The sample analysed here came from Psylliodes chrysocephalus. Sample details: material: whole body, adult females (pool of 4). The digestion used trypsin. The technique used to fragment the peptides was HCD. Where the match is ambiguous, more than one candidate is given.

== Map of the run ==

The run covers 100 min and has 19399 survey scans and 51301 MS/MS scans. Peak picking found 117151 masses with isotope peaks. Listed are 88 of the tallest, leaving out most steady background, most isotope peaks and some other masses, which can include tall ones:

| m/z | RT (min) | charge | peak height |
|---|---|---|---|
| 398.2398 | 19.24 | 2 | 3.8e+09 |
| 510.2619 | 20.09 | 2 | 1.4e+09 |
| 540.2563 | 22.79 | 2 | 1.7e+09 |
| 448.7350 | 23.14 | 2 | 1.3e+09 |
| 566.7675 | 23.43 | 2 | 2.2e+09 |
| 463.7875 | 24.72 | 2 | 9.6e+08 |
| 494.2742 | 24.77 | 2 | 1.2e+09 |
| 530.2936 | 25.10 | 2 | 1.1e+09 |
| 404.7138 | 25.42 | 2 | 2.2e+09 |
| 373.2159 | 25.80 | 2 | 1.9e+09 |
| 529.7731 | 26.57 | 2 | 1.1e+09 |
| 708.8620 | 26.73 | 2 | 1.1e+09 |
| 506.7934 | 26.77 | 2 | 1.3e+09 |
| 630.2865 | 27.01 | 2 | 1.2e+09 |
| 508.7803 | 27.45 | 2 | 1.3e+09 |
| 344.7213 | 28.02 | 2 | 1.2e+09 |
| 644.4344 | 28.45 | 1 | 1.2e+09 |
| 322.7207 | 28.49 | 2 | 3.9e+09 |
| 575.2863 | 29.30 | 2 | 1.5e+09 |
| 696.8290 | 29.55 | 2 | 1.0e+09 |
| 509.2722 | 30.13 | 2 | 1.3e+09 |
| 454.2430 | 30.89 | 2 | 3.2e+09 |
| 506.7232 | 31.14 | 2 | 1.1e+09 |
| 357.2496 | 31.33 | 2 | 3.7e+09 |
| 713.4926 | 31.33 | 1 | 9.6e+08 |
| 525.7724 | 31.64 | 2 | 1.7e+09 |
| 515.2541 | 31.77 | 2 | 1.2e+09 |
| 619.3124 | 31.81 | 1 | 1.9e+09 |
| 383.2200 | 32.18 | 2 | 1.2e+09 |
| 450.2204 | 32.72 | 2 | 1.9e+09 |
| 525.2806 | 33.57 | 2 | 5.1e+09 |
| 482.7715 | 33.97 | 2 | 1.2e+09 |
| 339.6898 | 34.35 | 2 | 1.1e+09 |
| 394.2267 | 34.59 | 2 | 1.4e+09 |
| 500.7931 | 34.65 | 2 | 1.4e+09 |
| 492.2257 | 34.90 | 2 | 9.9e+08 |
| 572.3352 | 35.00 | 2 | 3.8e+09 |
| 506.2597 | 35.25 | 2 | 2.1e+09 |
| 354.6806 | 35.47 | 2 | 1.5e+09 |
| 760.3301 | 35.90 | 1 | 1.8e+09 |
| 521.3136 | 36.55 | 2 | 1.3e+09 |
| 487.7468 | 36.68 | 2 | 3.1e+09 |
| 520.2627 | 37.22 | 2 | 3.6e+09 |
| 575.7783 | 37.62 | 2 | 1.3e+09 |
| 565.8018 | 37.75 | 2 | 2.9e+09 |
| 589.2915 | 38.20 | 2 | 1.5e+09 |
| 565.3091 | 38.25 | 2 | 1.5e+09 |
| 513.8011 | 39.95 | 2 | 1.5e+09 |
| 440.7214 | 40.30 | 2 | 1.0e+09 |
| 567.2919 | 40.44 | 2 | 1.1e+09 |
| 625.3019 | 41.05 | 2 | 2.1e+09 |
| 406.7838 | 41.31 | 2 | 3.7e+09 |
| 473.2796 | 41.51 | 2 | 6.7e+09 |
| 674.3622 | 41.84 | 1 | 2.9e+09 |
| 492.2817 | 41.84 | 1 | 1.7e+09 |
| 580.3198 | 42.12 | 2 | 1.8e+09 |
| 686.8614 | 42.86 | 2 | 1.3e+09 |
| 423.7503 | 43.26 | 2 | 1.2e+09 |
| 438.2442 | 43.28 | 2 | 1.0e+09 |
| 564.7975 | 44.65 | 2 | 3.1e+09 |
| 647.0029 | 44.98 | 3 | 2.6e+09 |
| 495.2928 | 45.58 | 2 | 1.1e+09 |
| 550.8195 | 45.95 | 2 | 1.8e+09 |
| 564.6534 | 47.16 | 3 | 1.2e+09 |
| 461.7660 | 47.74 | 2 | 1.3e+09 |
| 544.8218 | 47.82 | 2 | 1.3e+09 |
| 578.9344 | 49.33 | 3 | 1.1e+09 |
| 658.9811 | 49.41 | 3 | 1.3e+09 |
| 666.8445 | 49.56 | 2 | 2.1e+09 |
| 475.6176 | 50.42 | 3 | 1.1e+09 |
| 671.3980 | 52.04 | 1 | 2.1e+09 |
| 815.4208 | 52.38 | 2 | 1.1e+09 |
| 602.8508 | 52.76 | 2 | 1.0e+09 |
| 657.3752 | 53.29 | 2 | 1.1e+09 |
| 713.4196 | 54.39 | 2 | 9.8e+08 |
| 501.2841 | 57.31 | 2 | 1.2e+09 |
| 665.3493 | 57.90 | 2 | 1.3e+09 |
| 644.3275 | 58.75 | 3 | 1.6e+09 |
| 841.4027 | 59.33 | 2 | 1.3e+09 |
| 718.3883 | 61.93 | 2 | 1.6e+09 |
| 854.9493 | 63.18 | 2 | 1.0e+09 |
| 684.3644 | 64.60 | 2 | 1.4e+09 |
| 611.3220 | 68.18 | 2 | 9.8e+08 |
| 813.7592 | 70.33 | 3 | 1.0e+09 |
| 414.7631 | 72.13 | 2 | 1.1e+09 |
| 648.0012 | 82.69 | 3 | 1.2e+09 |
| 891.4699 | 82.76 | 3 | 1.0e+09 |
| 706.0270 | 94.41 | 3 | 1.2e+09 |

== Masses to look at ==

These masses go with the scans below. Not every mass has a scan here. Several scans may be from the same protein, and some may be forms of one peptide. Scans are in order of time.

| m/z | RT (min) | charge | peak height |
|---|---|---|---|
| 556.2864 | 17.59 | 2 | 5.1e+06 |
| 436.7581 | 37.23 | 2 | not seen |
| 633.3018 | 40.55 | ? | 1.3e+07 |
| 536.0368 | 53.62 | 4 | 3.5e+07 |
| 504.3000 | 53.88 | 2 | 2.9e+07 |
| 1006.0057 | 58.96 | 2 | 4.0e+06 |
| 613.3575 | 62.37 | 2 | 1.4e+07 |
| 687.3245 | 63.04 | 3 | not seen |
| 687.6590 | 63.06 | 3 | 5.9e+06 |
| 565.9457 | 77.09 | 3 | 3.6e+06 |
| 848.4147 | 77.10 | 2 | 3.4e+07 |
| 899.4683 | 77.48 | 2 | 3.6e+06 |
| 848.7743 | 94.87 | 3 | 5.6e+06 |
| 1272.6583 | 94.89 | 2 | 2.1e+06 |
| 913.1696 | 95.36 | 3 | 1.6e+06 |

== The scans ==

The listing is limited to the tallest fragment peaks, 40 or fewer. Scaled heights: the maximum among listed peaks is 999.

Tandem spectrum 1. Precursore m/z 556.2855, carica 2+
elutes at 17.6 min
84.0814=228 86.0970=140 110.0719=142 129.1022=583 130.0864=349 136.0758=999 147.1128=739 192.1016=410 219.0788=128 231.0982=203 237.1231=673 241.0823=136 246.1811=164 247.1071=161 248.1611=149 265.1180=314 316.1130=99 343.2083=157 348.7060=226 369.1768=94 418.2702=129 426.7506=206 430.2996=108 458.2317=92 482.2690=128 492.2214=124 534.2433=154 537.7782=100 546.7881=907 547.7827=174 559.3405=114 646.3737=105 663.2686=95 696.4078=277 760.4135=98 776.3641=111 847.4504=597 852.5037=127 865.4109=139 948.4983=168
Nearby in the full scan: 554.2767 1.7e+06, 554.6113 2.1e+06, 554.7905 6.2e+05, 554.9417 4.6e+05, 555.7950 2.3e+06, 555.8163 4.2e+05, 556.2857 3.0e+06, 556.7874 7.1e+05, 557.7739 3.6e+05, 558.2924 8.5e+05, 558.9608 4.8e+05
Call: YTSNVEAVTK, 99%
Source protein: Inter-alpha-trypsin inhibitor heavy chain H4-like (PSYICH_LOCUS14615, A0A9P0D959)
Peak identities:
84.0814=228[imm(K-NH3)] 86.0970=140[n/a] 110.0719=142[n/a] 129.1022=583[y1-H2O] 130.0864=349[y1-NH3] 136.0758=999[imm(Y)] 147.1128=739[y1] 192.1016=410[n/a] 219.0788=128[n/a] 231.0982=203[n/a] 237.1231=673[a2] 241.0823=136[n/a] 246.1811=164[n/a] 247.1071=161[b2-H2O] 248.1611=149[y2] 265.1180=314[b2] 316.1130=99[n/a] 343.2083=157[n/a] 348.7060=226[n/a] 369.1768=94[n/a] 418.2702=129[y4] 426.7506=206[n/a] 430.2996=108[n/a] 458.2317=92[n/a] 482.2690=128[n/a] 492.2214=124[n/a] 534.2433=154[n/a] 537.7782=100[n/a] 546.7881=907[n/a] 547.7827=174[n/a] 559.3405=114[n/a] 646.3737=105[y6] 663.2686=95[n/a] 696.4078=277[n/a] 760.4135=98[y7] 776.3641=111[n/a] 847.4504=597[y8] 852.5037=127[n/a] 865.4109=139[n/a] 948.4983=168[y9]

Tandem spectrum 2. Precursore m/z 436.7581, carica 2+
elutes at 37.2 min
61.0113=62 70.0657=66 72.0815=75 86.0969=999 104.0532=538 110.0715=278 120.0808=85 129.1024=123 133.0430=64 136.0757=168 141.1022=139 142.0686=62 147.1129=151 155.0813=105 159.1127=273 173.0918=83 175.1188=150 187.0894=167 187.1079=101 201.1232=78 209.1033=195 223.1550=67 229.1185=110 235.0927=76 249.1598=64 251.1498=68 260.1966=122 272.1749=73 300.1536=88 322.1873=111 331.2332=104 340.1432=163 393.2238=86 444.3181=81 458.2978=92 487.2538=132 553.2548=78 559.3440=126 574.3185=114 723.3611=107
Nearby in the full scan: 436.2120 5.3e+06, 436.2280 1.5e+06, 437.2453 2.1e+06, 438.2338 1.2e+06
Call: EALDLALK, 99%
Source protein: Inter-alpha-trypsin inhibitor heavy chain H4-like (PSYICH_LOCUS14615, A0A9P0D959)
Peak identities:
61.0113=62[n/a] 70.0657=66[n/a] 72.0815=75[n/a] 86.0969=999[imm(L/I)] 104.0532=538[n/a] 110.0715=278[n/a] 120.0808=85[n/a] 129.1024=123[y1-H2O] 133.0430=64[n/a] 136.0757=168[n/a] 141.1022=139[n/a] 142.0686=62[n/a] 147.1129=151[y1] 155.0813=105[n/a] 159.1127=273[n/a] 173.0918=83[a2] 175.1188=150[n/a] 187.0894=167[n/a] 187.1079=101[n/a] 201.1232=78[n/a] 209.1033=195[n/a] 223.1550=67[n/a] 229.1185=110[n/a] 235.0927=76[n/a] 249.1598=64[n/a] 251.1498=68[n/a] 260.1966=122[y2] 272.1749=73[n/a] 300.1536=88[int ALD] 322.1873=111[n/a] 331.2332=104[y3] 340.1432=163[n/a] 393.2238=86[n/a] 444.3181=81[y4] 458.2978=92[n/a] 487.2538=132[n/a] 553.2548=78[n/a] 559.3440=126[y5] 574.3185=114[n/a] 723.3611=107[n/a]

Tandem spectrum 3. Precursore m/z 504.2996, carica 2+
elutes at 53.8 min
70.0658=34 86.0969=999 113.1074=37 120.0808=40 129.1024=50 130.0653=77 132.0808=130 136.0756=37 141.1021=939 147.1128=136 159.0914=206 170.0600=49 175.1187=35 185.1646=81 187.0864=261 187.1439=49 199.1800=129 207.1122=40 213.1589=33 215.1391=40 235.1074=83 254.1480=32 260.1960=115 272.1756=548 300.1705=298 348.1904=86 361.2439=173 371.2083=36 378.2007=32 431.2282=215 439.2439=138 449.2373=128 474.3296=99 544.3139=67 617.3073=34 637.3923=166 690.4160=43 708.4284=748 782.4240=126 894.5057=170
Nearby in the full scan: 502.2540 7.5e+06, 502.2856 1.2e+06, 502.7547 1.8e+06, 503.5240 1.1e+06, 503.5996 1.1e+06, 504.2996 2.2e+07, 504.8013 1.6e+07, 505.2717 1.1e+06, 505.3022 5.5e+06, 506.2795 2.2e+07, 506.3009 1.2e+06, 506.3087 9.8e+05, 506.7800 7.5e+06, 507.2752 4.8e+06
Call: LWAYLTIK, 99%
Source protein: Inter-alpha-trypsin inhibitor heavy chain H4-like (PSYICH_LOCUS14615, A0A9P0D959)
Peak identities:
70.0658=34[n/a] 86.0969=999[imm(L/I)] 113.1074=37[n/a] 120.0808=40[n/a] 129.1024=50[y1-H2O] 130.0653=77[n/a] 132.0808=130[n/a] 136.0756=37[imm(Y)] 141.1021=939[n/a] 147.1128=136[y1] 159.0914=206[imm(W)] 170.0600=49[n/a] 175.1187=35[n/a] 185.1646=81[n/a] 187.0864=261[n/a] 187.1439=49[int LT-CO] 199.1800=129[n/a] 207.1122=40[int AY-CO] 213.1589=33[n/a] 215.1391=40[int LT] 235.1074=83[int AY] 254.1480=32[n/a] 260.1960=115[y2] 272.1756=548[a2] 300.1705=298[b2] 348.1904=86[int AYL] 361.2439=173[y3] 371.2083=36[b3] 378.2007=32[int YLT] 431.2282=215[n/a] 439.2439=138[y7-NH3++] 449.2373=128[int AYLT] 474.3296=99[y4] 544.3139=67[n/a] 617.3073=34[n/a] 637.3923=166[y5] 690.4160=43[y6-H2O] 708.4284=748[y6] 782.4240=126[n/a] 894.5057=170[y7]

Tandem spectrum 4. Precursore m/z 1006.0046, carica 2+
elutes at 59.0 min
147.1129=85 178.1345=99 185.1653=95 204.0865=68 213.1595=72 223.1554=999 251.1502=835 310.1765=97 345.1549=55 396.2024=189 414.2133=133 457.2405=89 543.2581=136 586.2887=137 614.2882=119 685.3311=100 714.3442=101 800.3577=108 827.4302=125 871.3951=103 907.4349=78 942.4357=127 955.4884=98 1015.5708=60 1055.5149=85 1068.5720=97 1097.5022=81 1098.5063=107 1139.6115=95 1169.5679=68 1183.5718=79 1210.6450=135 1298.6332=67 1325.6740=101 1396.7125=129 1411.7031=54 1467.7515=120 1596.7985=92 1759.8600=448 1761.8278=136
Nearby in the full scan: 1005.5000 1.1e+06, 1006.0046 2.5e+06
Call: HIYEAADAALQLQEFYK with an M+1 precursor, 99%
Source protein: Inter-alpha-trypsin inhibitor heavy chain H4-like (PSYICH_LOCUS14615, A0A9P0D959)
Peak identities:
147.1129=85[y1] 178.1345=99[n/a] 185.1653=95[n/a] 204.0865=68[n/a] 213.1595=72[n/a] 223.1554=999[a2] 251.1502=835[b2] 310.1765=97[y2] 345.1549=55[n/a] 396.2024=189[b3-H2O] 414.2133=133[b3] 457.2405=89[y3] 543.2581=136[b4] 586.2887=137[y4] 614.2882=119[b5] 685.3311=100[b6] 714.3442=101[y5] 800.3577=108[b7] 827.4302=125[y6] 871.3951=103[b8] 907.4349=78[n/a] 942.4357=127[b9] 955.4884=98[y7] 1015.5708=60[n/a] 1055.5149=85[b10] 1068.5720=97[y8] 1097.5022=81[n/a] 1098.5063=107[n/a] 1139.6115=95[y9] 1169.5679=68[n/a] 1183.5718=79[b11] 1210.6450=135[y10] 1298.6332=67[n/a] 1325.6740=101[y11] 1396.7125=129[y12] 1411.7031=54[n/a] 1467.7515=120[y13] 1596.7985=92[y14] 1759.8600=448[y15] 1761.8278=136[n/a]

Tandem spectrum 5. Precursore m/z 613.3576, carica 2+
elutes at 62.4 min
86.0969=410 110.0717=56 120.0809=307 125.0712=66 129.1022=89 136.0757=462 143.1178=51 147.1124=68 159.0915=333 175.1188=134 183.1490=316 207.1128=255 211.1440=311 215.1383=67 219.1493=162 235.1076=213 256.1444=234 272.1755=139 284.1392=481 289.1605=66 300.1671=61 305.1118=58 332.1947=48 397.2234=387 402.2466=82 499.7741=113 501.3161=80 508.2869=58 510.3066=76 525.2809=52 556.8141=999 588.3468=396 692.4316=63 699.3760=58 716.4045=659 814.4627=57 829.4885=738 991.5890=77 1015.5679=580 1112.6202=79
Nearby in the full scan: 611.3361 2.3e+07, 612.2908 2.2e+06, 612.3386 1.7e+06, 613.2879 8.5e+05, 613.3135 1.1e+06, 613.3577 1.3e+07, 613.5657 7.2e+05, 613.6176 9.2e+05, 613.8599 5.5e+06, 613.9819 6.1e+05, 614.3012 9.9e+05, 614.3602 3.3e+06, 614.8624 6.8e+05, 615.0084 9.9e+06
Call: LPWLQSVLNR, 99%
Source protein: Inter-alpha-trypsin inhibitor heavy chain H4-like (PSYICH_LOCUS14615, A0A9P0D959)
Peak identities:
86.0969=410[imm(L/I)] 110.0717=56[n/a] 120.0809=307[n/a] 125.0712=66[n/a] 129.1022=89[n/a] 136.0757=462[n/a] 143.1178=51[n/a] 147.1124=68[n/a] 159.0915=333[imm(W)] 175.1188=134[y1] 183.1490=316[a2] 207.1128=255[n/a] 211.1440=311[b2] 215.1383=67[n/a] 219.1493=162[n/a] 235.1076=213[n/a] 256.1444=234[int PW-CO] 272.1755=139[n/a] 284.1392=481[int PW] 289.1605=66[y2] 300.1671=61[n/a] 305.1118=58[n/a] 332.1947=48[n/a] 397.2234=387[b3] 402.2466=82[y3] 499.7741=113[y8-NH3++] 501.3161=80[y4] 508.2869=58[y8++] 510.3066=76[b4] 525.2809=52[int PWLQ] 556.8141=999[y9++] 588.3468=396[y5] 692.4316=63[n/a] 699.3760=58[y6-NH3] 716.4045=659[y6] 814.4627=57[n/a] 829.4885=738[y7] 991.5890=77[n/a] 1015.5679=580[y8] 1112.6202=79[y9]

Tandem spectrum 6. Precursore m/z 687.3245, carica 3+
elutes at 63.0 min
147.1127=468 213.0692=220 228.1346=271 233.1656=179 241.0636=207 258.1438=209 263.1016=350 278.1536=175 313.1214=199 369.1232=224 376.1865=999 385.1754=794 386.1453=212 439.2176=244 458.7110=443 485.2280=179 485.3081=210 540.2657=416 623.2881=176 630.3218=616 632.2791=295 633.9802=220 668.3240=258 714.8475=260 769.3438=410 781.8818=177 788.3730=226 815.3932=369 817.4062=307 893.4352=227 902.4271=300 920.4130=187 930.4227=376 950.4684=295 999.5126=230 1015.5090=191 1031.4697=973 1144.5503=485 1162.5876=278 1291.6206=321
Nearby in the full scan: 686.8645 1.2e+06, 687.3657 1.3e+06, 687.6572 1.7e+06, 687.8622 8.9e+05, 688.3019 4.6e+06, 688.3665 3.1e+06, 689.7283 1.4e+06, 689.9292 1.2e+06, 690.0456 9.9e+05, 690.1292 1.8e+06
Call: C[+57.0215]PQVFHFLTDFQTYEK, 99%
Source protein: Inter-alpha-trypsin inhibitor heavy chain H4-like (PSYICH_LOCUS14615, A0A9P0D959)
Peak identities:
147.1127=468[y1] 213.0692=220[n/a] 228.1346=271[int QV] 233.1656=179[n/a] 241.0636=207[n/a] 258.1438=209[y2-H2O] 263.1016=350[int DF] 278.1536=175[n/a] 313.1214=199[n/a] 369.1232=224[b3-NH3] 376.1865=999[n/a] 385.1754=794[b6++] 386.1453=212[b3] 439.2176=244[y3] 458.7110=443[b7++] 485.2280=179[n/a] 485.3081=210[n/a] 540.2657=416[y4] 623.2881=176[b10++] 630.3218=616[n/a] 632.2791=295[b5] 633.9802=220[y15+++] 668.3240=258[y5] 714.8475=260[y11++] 769.3438=410[b6] 781.8818=177[n/a] 788.3730=226[y12++] 815.3932=369[y6] 817.4062=307[n/a] 893.4352=227[y14-NH3++] 902.4271=300[n/a] 920.4130=187[n/a] 930.4227=376[y7] 950.4684=295[y15++] 999.5126=230[n/a] 1015.5090=191[n/a] 1031.4697=973[y8] 1144.5503=485[y9] 1162.5876=278[n/a] 1291.6206=321[y10]

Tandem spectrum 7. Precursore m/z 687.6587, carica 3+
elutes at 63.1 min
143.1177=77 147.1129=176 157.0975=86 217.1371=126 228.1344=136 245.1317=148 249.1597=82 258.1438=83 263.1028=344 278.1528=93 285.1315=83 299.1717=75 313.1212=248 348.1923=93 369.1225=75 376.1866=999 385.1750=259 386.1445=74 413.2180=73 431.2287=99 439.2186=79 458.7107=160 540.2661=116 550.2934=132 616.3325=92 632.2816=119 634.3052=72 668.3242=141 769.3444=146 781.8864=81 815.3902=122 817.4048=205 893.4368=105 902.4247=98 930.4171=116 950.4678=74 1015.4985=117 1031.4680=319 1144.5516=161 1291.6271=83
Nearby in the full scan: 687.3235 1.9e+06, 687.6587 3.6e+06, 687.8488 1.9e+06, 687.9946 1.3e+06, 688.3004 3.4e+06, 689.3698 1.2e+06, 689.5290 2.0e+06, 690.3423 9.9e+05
Call: C[+57.0215]PQVFHFLTDFQTYEK with an M+1 precursor, 99%
Source protein: Inter-alpha-trypsin inhibitor heavy chain H4-like (PSYICH_LOCUS14615, A0A9P0D959)
Peak identities:
143.1177=77[n/a] 147.1129=176[y1] 157.0975=86[n/a] 217.1371=126[n/a] 228.1344=136[int QV] 245.1317=148[n/a] 249.1597=82[n/a] 258.1438=83[y2-H2O] 263.1028=344[int DF] 278.1528=93[n/a] 285.1315=83[n/a] 299.1717=75[n/a] 313.1212=248[n/a] 348.1923=93[n/a] 369.1225=75[b3-NH3] 376.1866=999[n/a] 385.1750=259[b6++] 386.1445=74[b3] 413.2180=73[n/a] 431.2287=99[n/a] 439.2186=79[y3] 458.7107=160[b7++] 540.2661=116[y4] 550.2934=132[n/a] 616.3325=92[n/a] 632.2816=119[b5] 634.3052=72[n/a] 668.3242=141[y5] 769.3444=146[b6] 781.8864=81[n/a] 815.3902=122[y6] 817.4048=205[n/a] 893.4368=105[n/a] 902.4247=98[n/a] 930.4171=116[y7] 950.4678=74[y15++] 1015.4985=117[n/a] 1031.4680=319[y8] 1144.5516=161[y9] 1291.6271=83[y10]

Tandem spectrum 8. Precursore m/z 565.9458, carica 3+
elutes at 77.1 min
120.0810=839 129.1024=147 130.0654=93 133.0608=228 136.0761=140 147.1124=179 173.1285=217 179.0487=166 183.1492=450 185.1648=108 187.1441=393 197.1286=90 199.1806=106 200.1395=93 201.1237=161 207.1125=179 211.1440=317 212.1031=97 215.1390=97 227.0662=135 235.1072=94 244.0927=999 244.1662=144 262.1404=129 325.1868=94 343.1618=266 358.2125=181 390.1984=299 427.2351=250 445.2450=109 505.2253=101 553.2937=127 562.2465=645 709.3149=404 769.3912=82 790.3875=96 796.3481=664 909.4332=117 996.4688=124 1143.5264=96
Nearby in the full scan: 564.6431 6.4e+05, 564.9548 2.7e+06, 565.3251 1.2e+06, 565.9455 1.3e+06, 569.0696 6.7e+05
Call: DQVPIFSLSFGDGADK, 99%
Source protein: Inter-alpha-trypsin inhibitor heavy chain H4-like (PSYICH_LOCUS14615, A0A9P0D959)
Peak identities:
120.0810=839[imm(F)] 129.1024=147[y1-H2O] 130.0654=93[n/a] 133.0608=228[n/a] 136.0761=140[n/a] 147.1124=179[y1] 173.1285=217[int SL-CO] 179.0487=166[n/a] 183.1492=450[int PI-CO] 185.1648=108[n/a] 187.1441=393[n/a] 197.1286=90[int VP] 199.1806=106[n/a] 200.1395=93[n/a] 201.1237=161[int SL] 207.1125=179[int FS-CO] 211.1440=317[int PI] 212.1031=97[n/a] 215.1390=97[n/a] 227.0662=135[b2-NH3] 235.1072=94[int FS] 244.0927=999[b2] 244.1662=144[n/a] 262.1404=129[y2] 325.1868=94[int QVP] 343.1618=266[b3] 358.2125=181[int PIF] 390.1984=299[y4] 427.2351=250[n/a] 445.2450=109[int PIFS] 505.2253=101[y5] 553.2937=127[b5] 562.2465=645[y6] 709.3149=404[y7] 769.3912=82[b7-H2O] 790.3875=96[n/a] 796.3481=664[y8] 909.4332=117[y9] 996.4688=124[y10] 1143.5264=96[y11]

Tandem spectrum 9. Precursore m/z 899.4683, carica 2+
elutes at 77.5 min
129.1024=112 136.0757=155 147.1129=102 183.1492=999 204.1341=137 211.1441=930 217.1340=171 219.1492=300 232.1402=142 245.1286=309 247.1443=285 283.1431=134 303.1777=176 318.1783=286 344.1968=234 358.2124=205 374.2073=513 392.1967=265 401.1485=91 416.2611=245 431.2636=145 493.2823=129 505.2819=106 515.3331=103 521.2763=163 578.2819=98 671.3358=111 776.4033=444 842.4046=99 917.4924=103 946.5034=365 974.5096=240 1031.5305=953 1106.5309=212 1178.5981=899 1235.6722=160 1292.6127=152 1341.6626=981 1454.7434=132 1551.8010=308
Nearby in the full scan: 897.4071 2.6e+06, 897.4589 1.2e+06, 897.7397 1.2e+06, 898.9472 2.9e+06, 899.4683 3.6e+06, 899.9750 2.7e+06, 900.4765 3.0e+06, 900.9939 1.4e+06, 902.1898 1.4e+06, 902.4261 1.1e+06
Call: VFPIYFGGC[+57.0215]ELVLAGR, 99%
Source protein: Inter-alpha-trypsin inhibitor heavy chain H4-like (PSYICH_LOCUS14615, A0A9P0D959)
Peak identities:
129.1024=112[n/a] 136.0757=155[imm(Y)] 147.1129=102[n/a] 183.1492=999[n/a] 204.1341=137[n/a] 211.1441=930[n/a] 217.1340=171[int FP-CO] 219.1492=300[a2] 232.1402=142[y2] 245.1286=309[int FP] 247.1443=285[b2] 283.1431=134[n/a] 303.1777=176[y3] 318.1783=286[n/a] 344.1968=234[b3] 358.2124=205[n/a] 374.2073=513[int PIY] 392.1967=265[n/a] 401.1485=91[n/a] 416.2611=245[y4] 431.2636=145[n/a] 493.2823=129[n/a] 505.2819=106[n/a] 515.3331=103[y5] 521.2763=163[int FPIY] 578.2819=98[n/a] 671.3358=111[y12++] 776.4033=444[y14++] 842.4046=99[n/a] 917.4924=103[y8] 946.5034=365[n/a] 974.5096=240[y9] 1031.5305=953[y10] 1106.5309=212[n/a] 1178.5981=899[y11] 1235.6722=160[n/a] 1292.6127=152[n/a] 1341.6626=981[y12] 1454.7434=132[y13] 1551.8010=308[y14]
Likely also present: IPFFWC[+57.0215]PTSMVINGK/2 at m/z 898.95, with y1 (147.1129); y2 (204.1341); b2 (211.1441); y3 (318.1783); b3 (358.2124); y4 (431.2636); b4 (505.2819); y9 (946.5034); y10 (1106.5309); y11 (1292.6127)

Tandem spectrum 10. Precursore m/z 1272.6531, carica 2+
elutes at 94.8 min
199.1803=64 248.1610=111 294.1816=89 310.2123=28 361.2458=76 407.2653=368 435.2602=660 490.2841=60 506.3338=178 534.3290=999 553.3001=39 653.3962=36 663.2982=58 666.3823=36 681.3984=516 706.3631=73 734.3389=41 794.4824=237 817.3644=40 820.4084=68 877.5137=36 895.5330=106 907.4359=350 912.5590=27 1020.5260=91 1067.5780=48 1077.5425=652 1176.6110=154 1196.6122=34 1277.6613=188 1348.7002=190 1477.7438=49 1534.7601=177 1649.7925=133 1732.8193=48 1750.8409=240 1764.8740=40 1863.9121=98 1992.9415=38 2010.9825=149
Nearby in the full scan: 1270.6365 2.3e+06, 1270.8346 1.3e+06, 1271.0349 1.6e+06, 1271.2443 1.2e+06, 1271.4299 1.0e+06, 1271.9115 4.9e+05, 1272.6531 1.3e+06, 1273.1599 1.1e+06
Call: [-17.0265]-QPIIVFLTDGEATVGISNSEEITK, 99%
Source protein: Inter-alpha-trypsin inhibitor heavy chain H4-like (PSYICH_LOCUS14615, A0A9P0D959)
Peak identities:
199.1803=64[n/a] 248.1610=111[y2] 294.1816=89[a3] 310.2123=28[n/a] 361.2458=76[y3] 407.2653=368[a4] 435.2602=660[b4] 490.2841=60[y4] 506.3338=178[a5] 534.3290=999[b5] 553.3001=39[n/a] 653.3962=36[n/a] 663.2982=58[n/a] 666.3823=36[n/a] 681.3984=516[b6] 706.3631=73[y6] 734.3389=41[n/a] 794.4824=237[b7] 817.3644=40[n/a] 820.4084=68[y7] 877.5137=36[b8-H2O] 895.5330=106[b8] 907.4359=350[y8] 912.5590=27[n/a] 1020.5260=91[y9] 1067.5780=48[b10] 1077.5425=652[y10] 1176.6110=154[y11] 1196.6122=34[b11] 1277.6613=188[y12] 1348.7002=190[y13] 1477.7438=49[y14] 1534.7601=177[y15] 1649.7925=133[y16] 1732.8193=48[y17-H2O] 1750.8409=240[y17] 1764.8740=40[n/a] 1863.9121=98[y18] 1992.9415=38[n/a] 2010.9825=149[y19]

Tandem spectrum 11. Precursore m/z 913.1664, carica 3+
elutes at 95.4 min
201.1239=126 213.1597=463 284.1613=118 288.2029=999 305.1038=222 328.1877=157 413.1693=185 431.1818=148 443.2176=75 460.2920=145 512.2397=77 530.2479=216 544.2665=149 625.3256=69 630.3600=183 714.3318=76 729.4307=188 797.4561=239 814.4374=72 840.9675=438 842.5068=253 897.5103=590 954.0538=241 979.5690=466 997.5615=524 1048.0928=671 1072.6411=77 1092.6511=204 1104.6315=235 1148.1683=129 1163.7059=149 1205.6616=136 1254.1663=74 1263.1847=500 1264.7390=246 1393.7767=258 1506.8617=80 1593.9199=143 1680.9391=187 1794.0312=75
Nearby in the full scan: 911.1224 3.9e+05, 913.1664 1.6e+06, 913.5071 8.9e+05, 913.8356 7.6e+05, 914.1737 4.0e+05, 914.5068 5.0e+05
Call: LVDDSLTSILSSLETALHLVNLDLR, 90%
Source protein: Inter-alpha-trypsin inhibitor heavy chain H4-like (PSYICH_LOCUS14615, A0A9P0D959)
Peak identities:
201.1239=126[int SL] 213.1597=463[b2] 284.1613=118[n/a] 288.2029=999[y2] 305.1038=222[n/a] 328.1877=157[b3] 413.1693=185[n/a] 431.1818=148[n/a] 443.2176=75[b4] 460.2920=145[n/a] 512.2397=77[b5-H2O] 530.2479=216[b5] 544.2665=149[n/a] 625.3256=69[b6-H2O] 630.3600=183[y5] 714.3318=76[n/a] 729.4307=188[y6] 797.4561=239[y14++] 814.4374=72[n/a] 840.9675=438[y15++] 842.5068=253[y7] 897.5103=590[y16++] 954.0538=241[y17++] 979.5690=466[y8] 997.5615=524[y18++] 1048.0928=671[y19++] 1072.6411=77[n/a] 1092.6511=204[y9] 1104.6315=235[y20++] 1148.1683=129[y21++] 1163.7059=149[y10] 1205.6616=136[y22++] 1254.1663=74[y23-H2O++] 1263.1847=500[y23++] 1264.7390=246[y11] 1393.7767=258[y12] 1506.8617=80[y13] 1593.9199=143[y14] 1680.9391=187[y15] 1794.0312=75[y16]

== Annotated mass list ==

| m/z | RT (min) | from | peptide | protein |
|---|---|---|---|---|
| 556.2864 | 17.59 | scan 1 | YTSNVEAVTK | Inter-alpha-trypsin inhibitor heavy chain H4-like (A0A9P0D959) |
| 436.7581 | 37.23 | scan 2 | EALDLALK | Inter-alpha-trypsin inhibitor heavy chain H4-like (A0A9P0D959) |
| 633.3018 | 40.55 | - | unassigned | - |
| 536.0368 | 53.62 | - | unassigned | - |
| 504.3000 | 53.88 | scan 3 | LWAYLTIK | Inter-alpha-trypsin inhibitor heavy chain H4-like (A0A9P0D959) |
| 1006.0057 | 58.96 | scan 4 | HIYEAADAALQLQEFYK with an M+1 precursor | Inter-alpha-trypsin inhibitor heavy chain H4-like (A0A9P0D959) |
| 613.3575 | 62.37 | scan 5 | LPWLQSVLNR | Inter-alpha-trypsin inhibitor heavy chain H4-like (A0A9P0D959) |
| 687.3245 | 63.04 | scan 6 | C[+57.0215]PQVFHFLTDFQTYEK | Inter-alpha-trypsin inhibitor heavy chain H4-like (A0A9P0D959) |
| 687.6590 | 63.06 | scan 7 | C[+57.0215]PQVFHFLTDFQTYEK with an M+1 precursor | Inter-alpha-trypsin inhibitor heavy chain H4-like (A0A9P0D959) |
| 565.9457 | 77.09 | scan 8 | DQVPIFSLSFGDGADK | Inter-alpha-trypsin inhibitor heavy chain H4-like (A0A9P0D959) |
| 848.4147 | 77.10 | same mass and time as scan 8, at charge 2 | DQVPIFSLSFGDGADK | Inter-alpha-trypsin inhibitor heavy chain H4-like (A0A9P0D959) |
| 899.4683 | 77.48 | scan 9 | VFPIYFGGC[+57.0215]ELVLAGR | Inter-alpha-trypsin inhibitor heavy chain H4-like (A0A9P0D959) |
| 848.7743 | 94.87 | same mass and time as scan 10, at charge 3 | [-17.0265]-QPIIVFLTDGEATVGISNSEEITK | Inter-alpha-trypsin inhibitor heavy chain H4-like (A0A9P0D959) |
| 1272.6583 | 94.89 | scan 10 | [-17.0265]-QPIIVFLTDGEATVGISNSEEITK | Inter-alpha-trypsin inhibitor heavy chain H4-like (A0A9P0D959) |
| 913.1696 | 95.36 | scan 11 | LVDDSLTSILSSLETALHLVNLDLR | Inter-alpha-trypsin inhibitor heavy chain H4-like (A0A9P0D959) |

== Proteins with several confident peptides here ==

- Scans 1, 2, 3, 4, 5, 6, 7, 8, 9, 10 and 11: 10 peptides of Inter-alpha-trypsin inhibitor heavy chain H4-like (PSYICH_LOCUS14615, A0A9P0D959). These scans cover residues 424-448, 458-481, 491-506, 522-538, 552-561, 563-578, 613-620, 638-645, 782-791 and 835-850 of its 881 residues.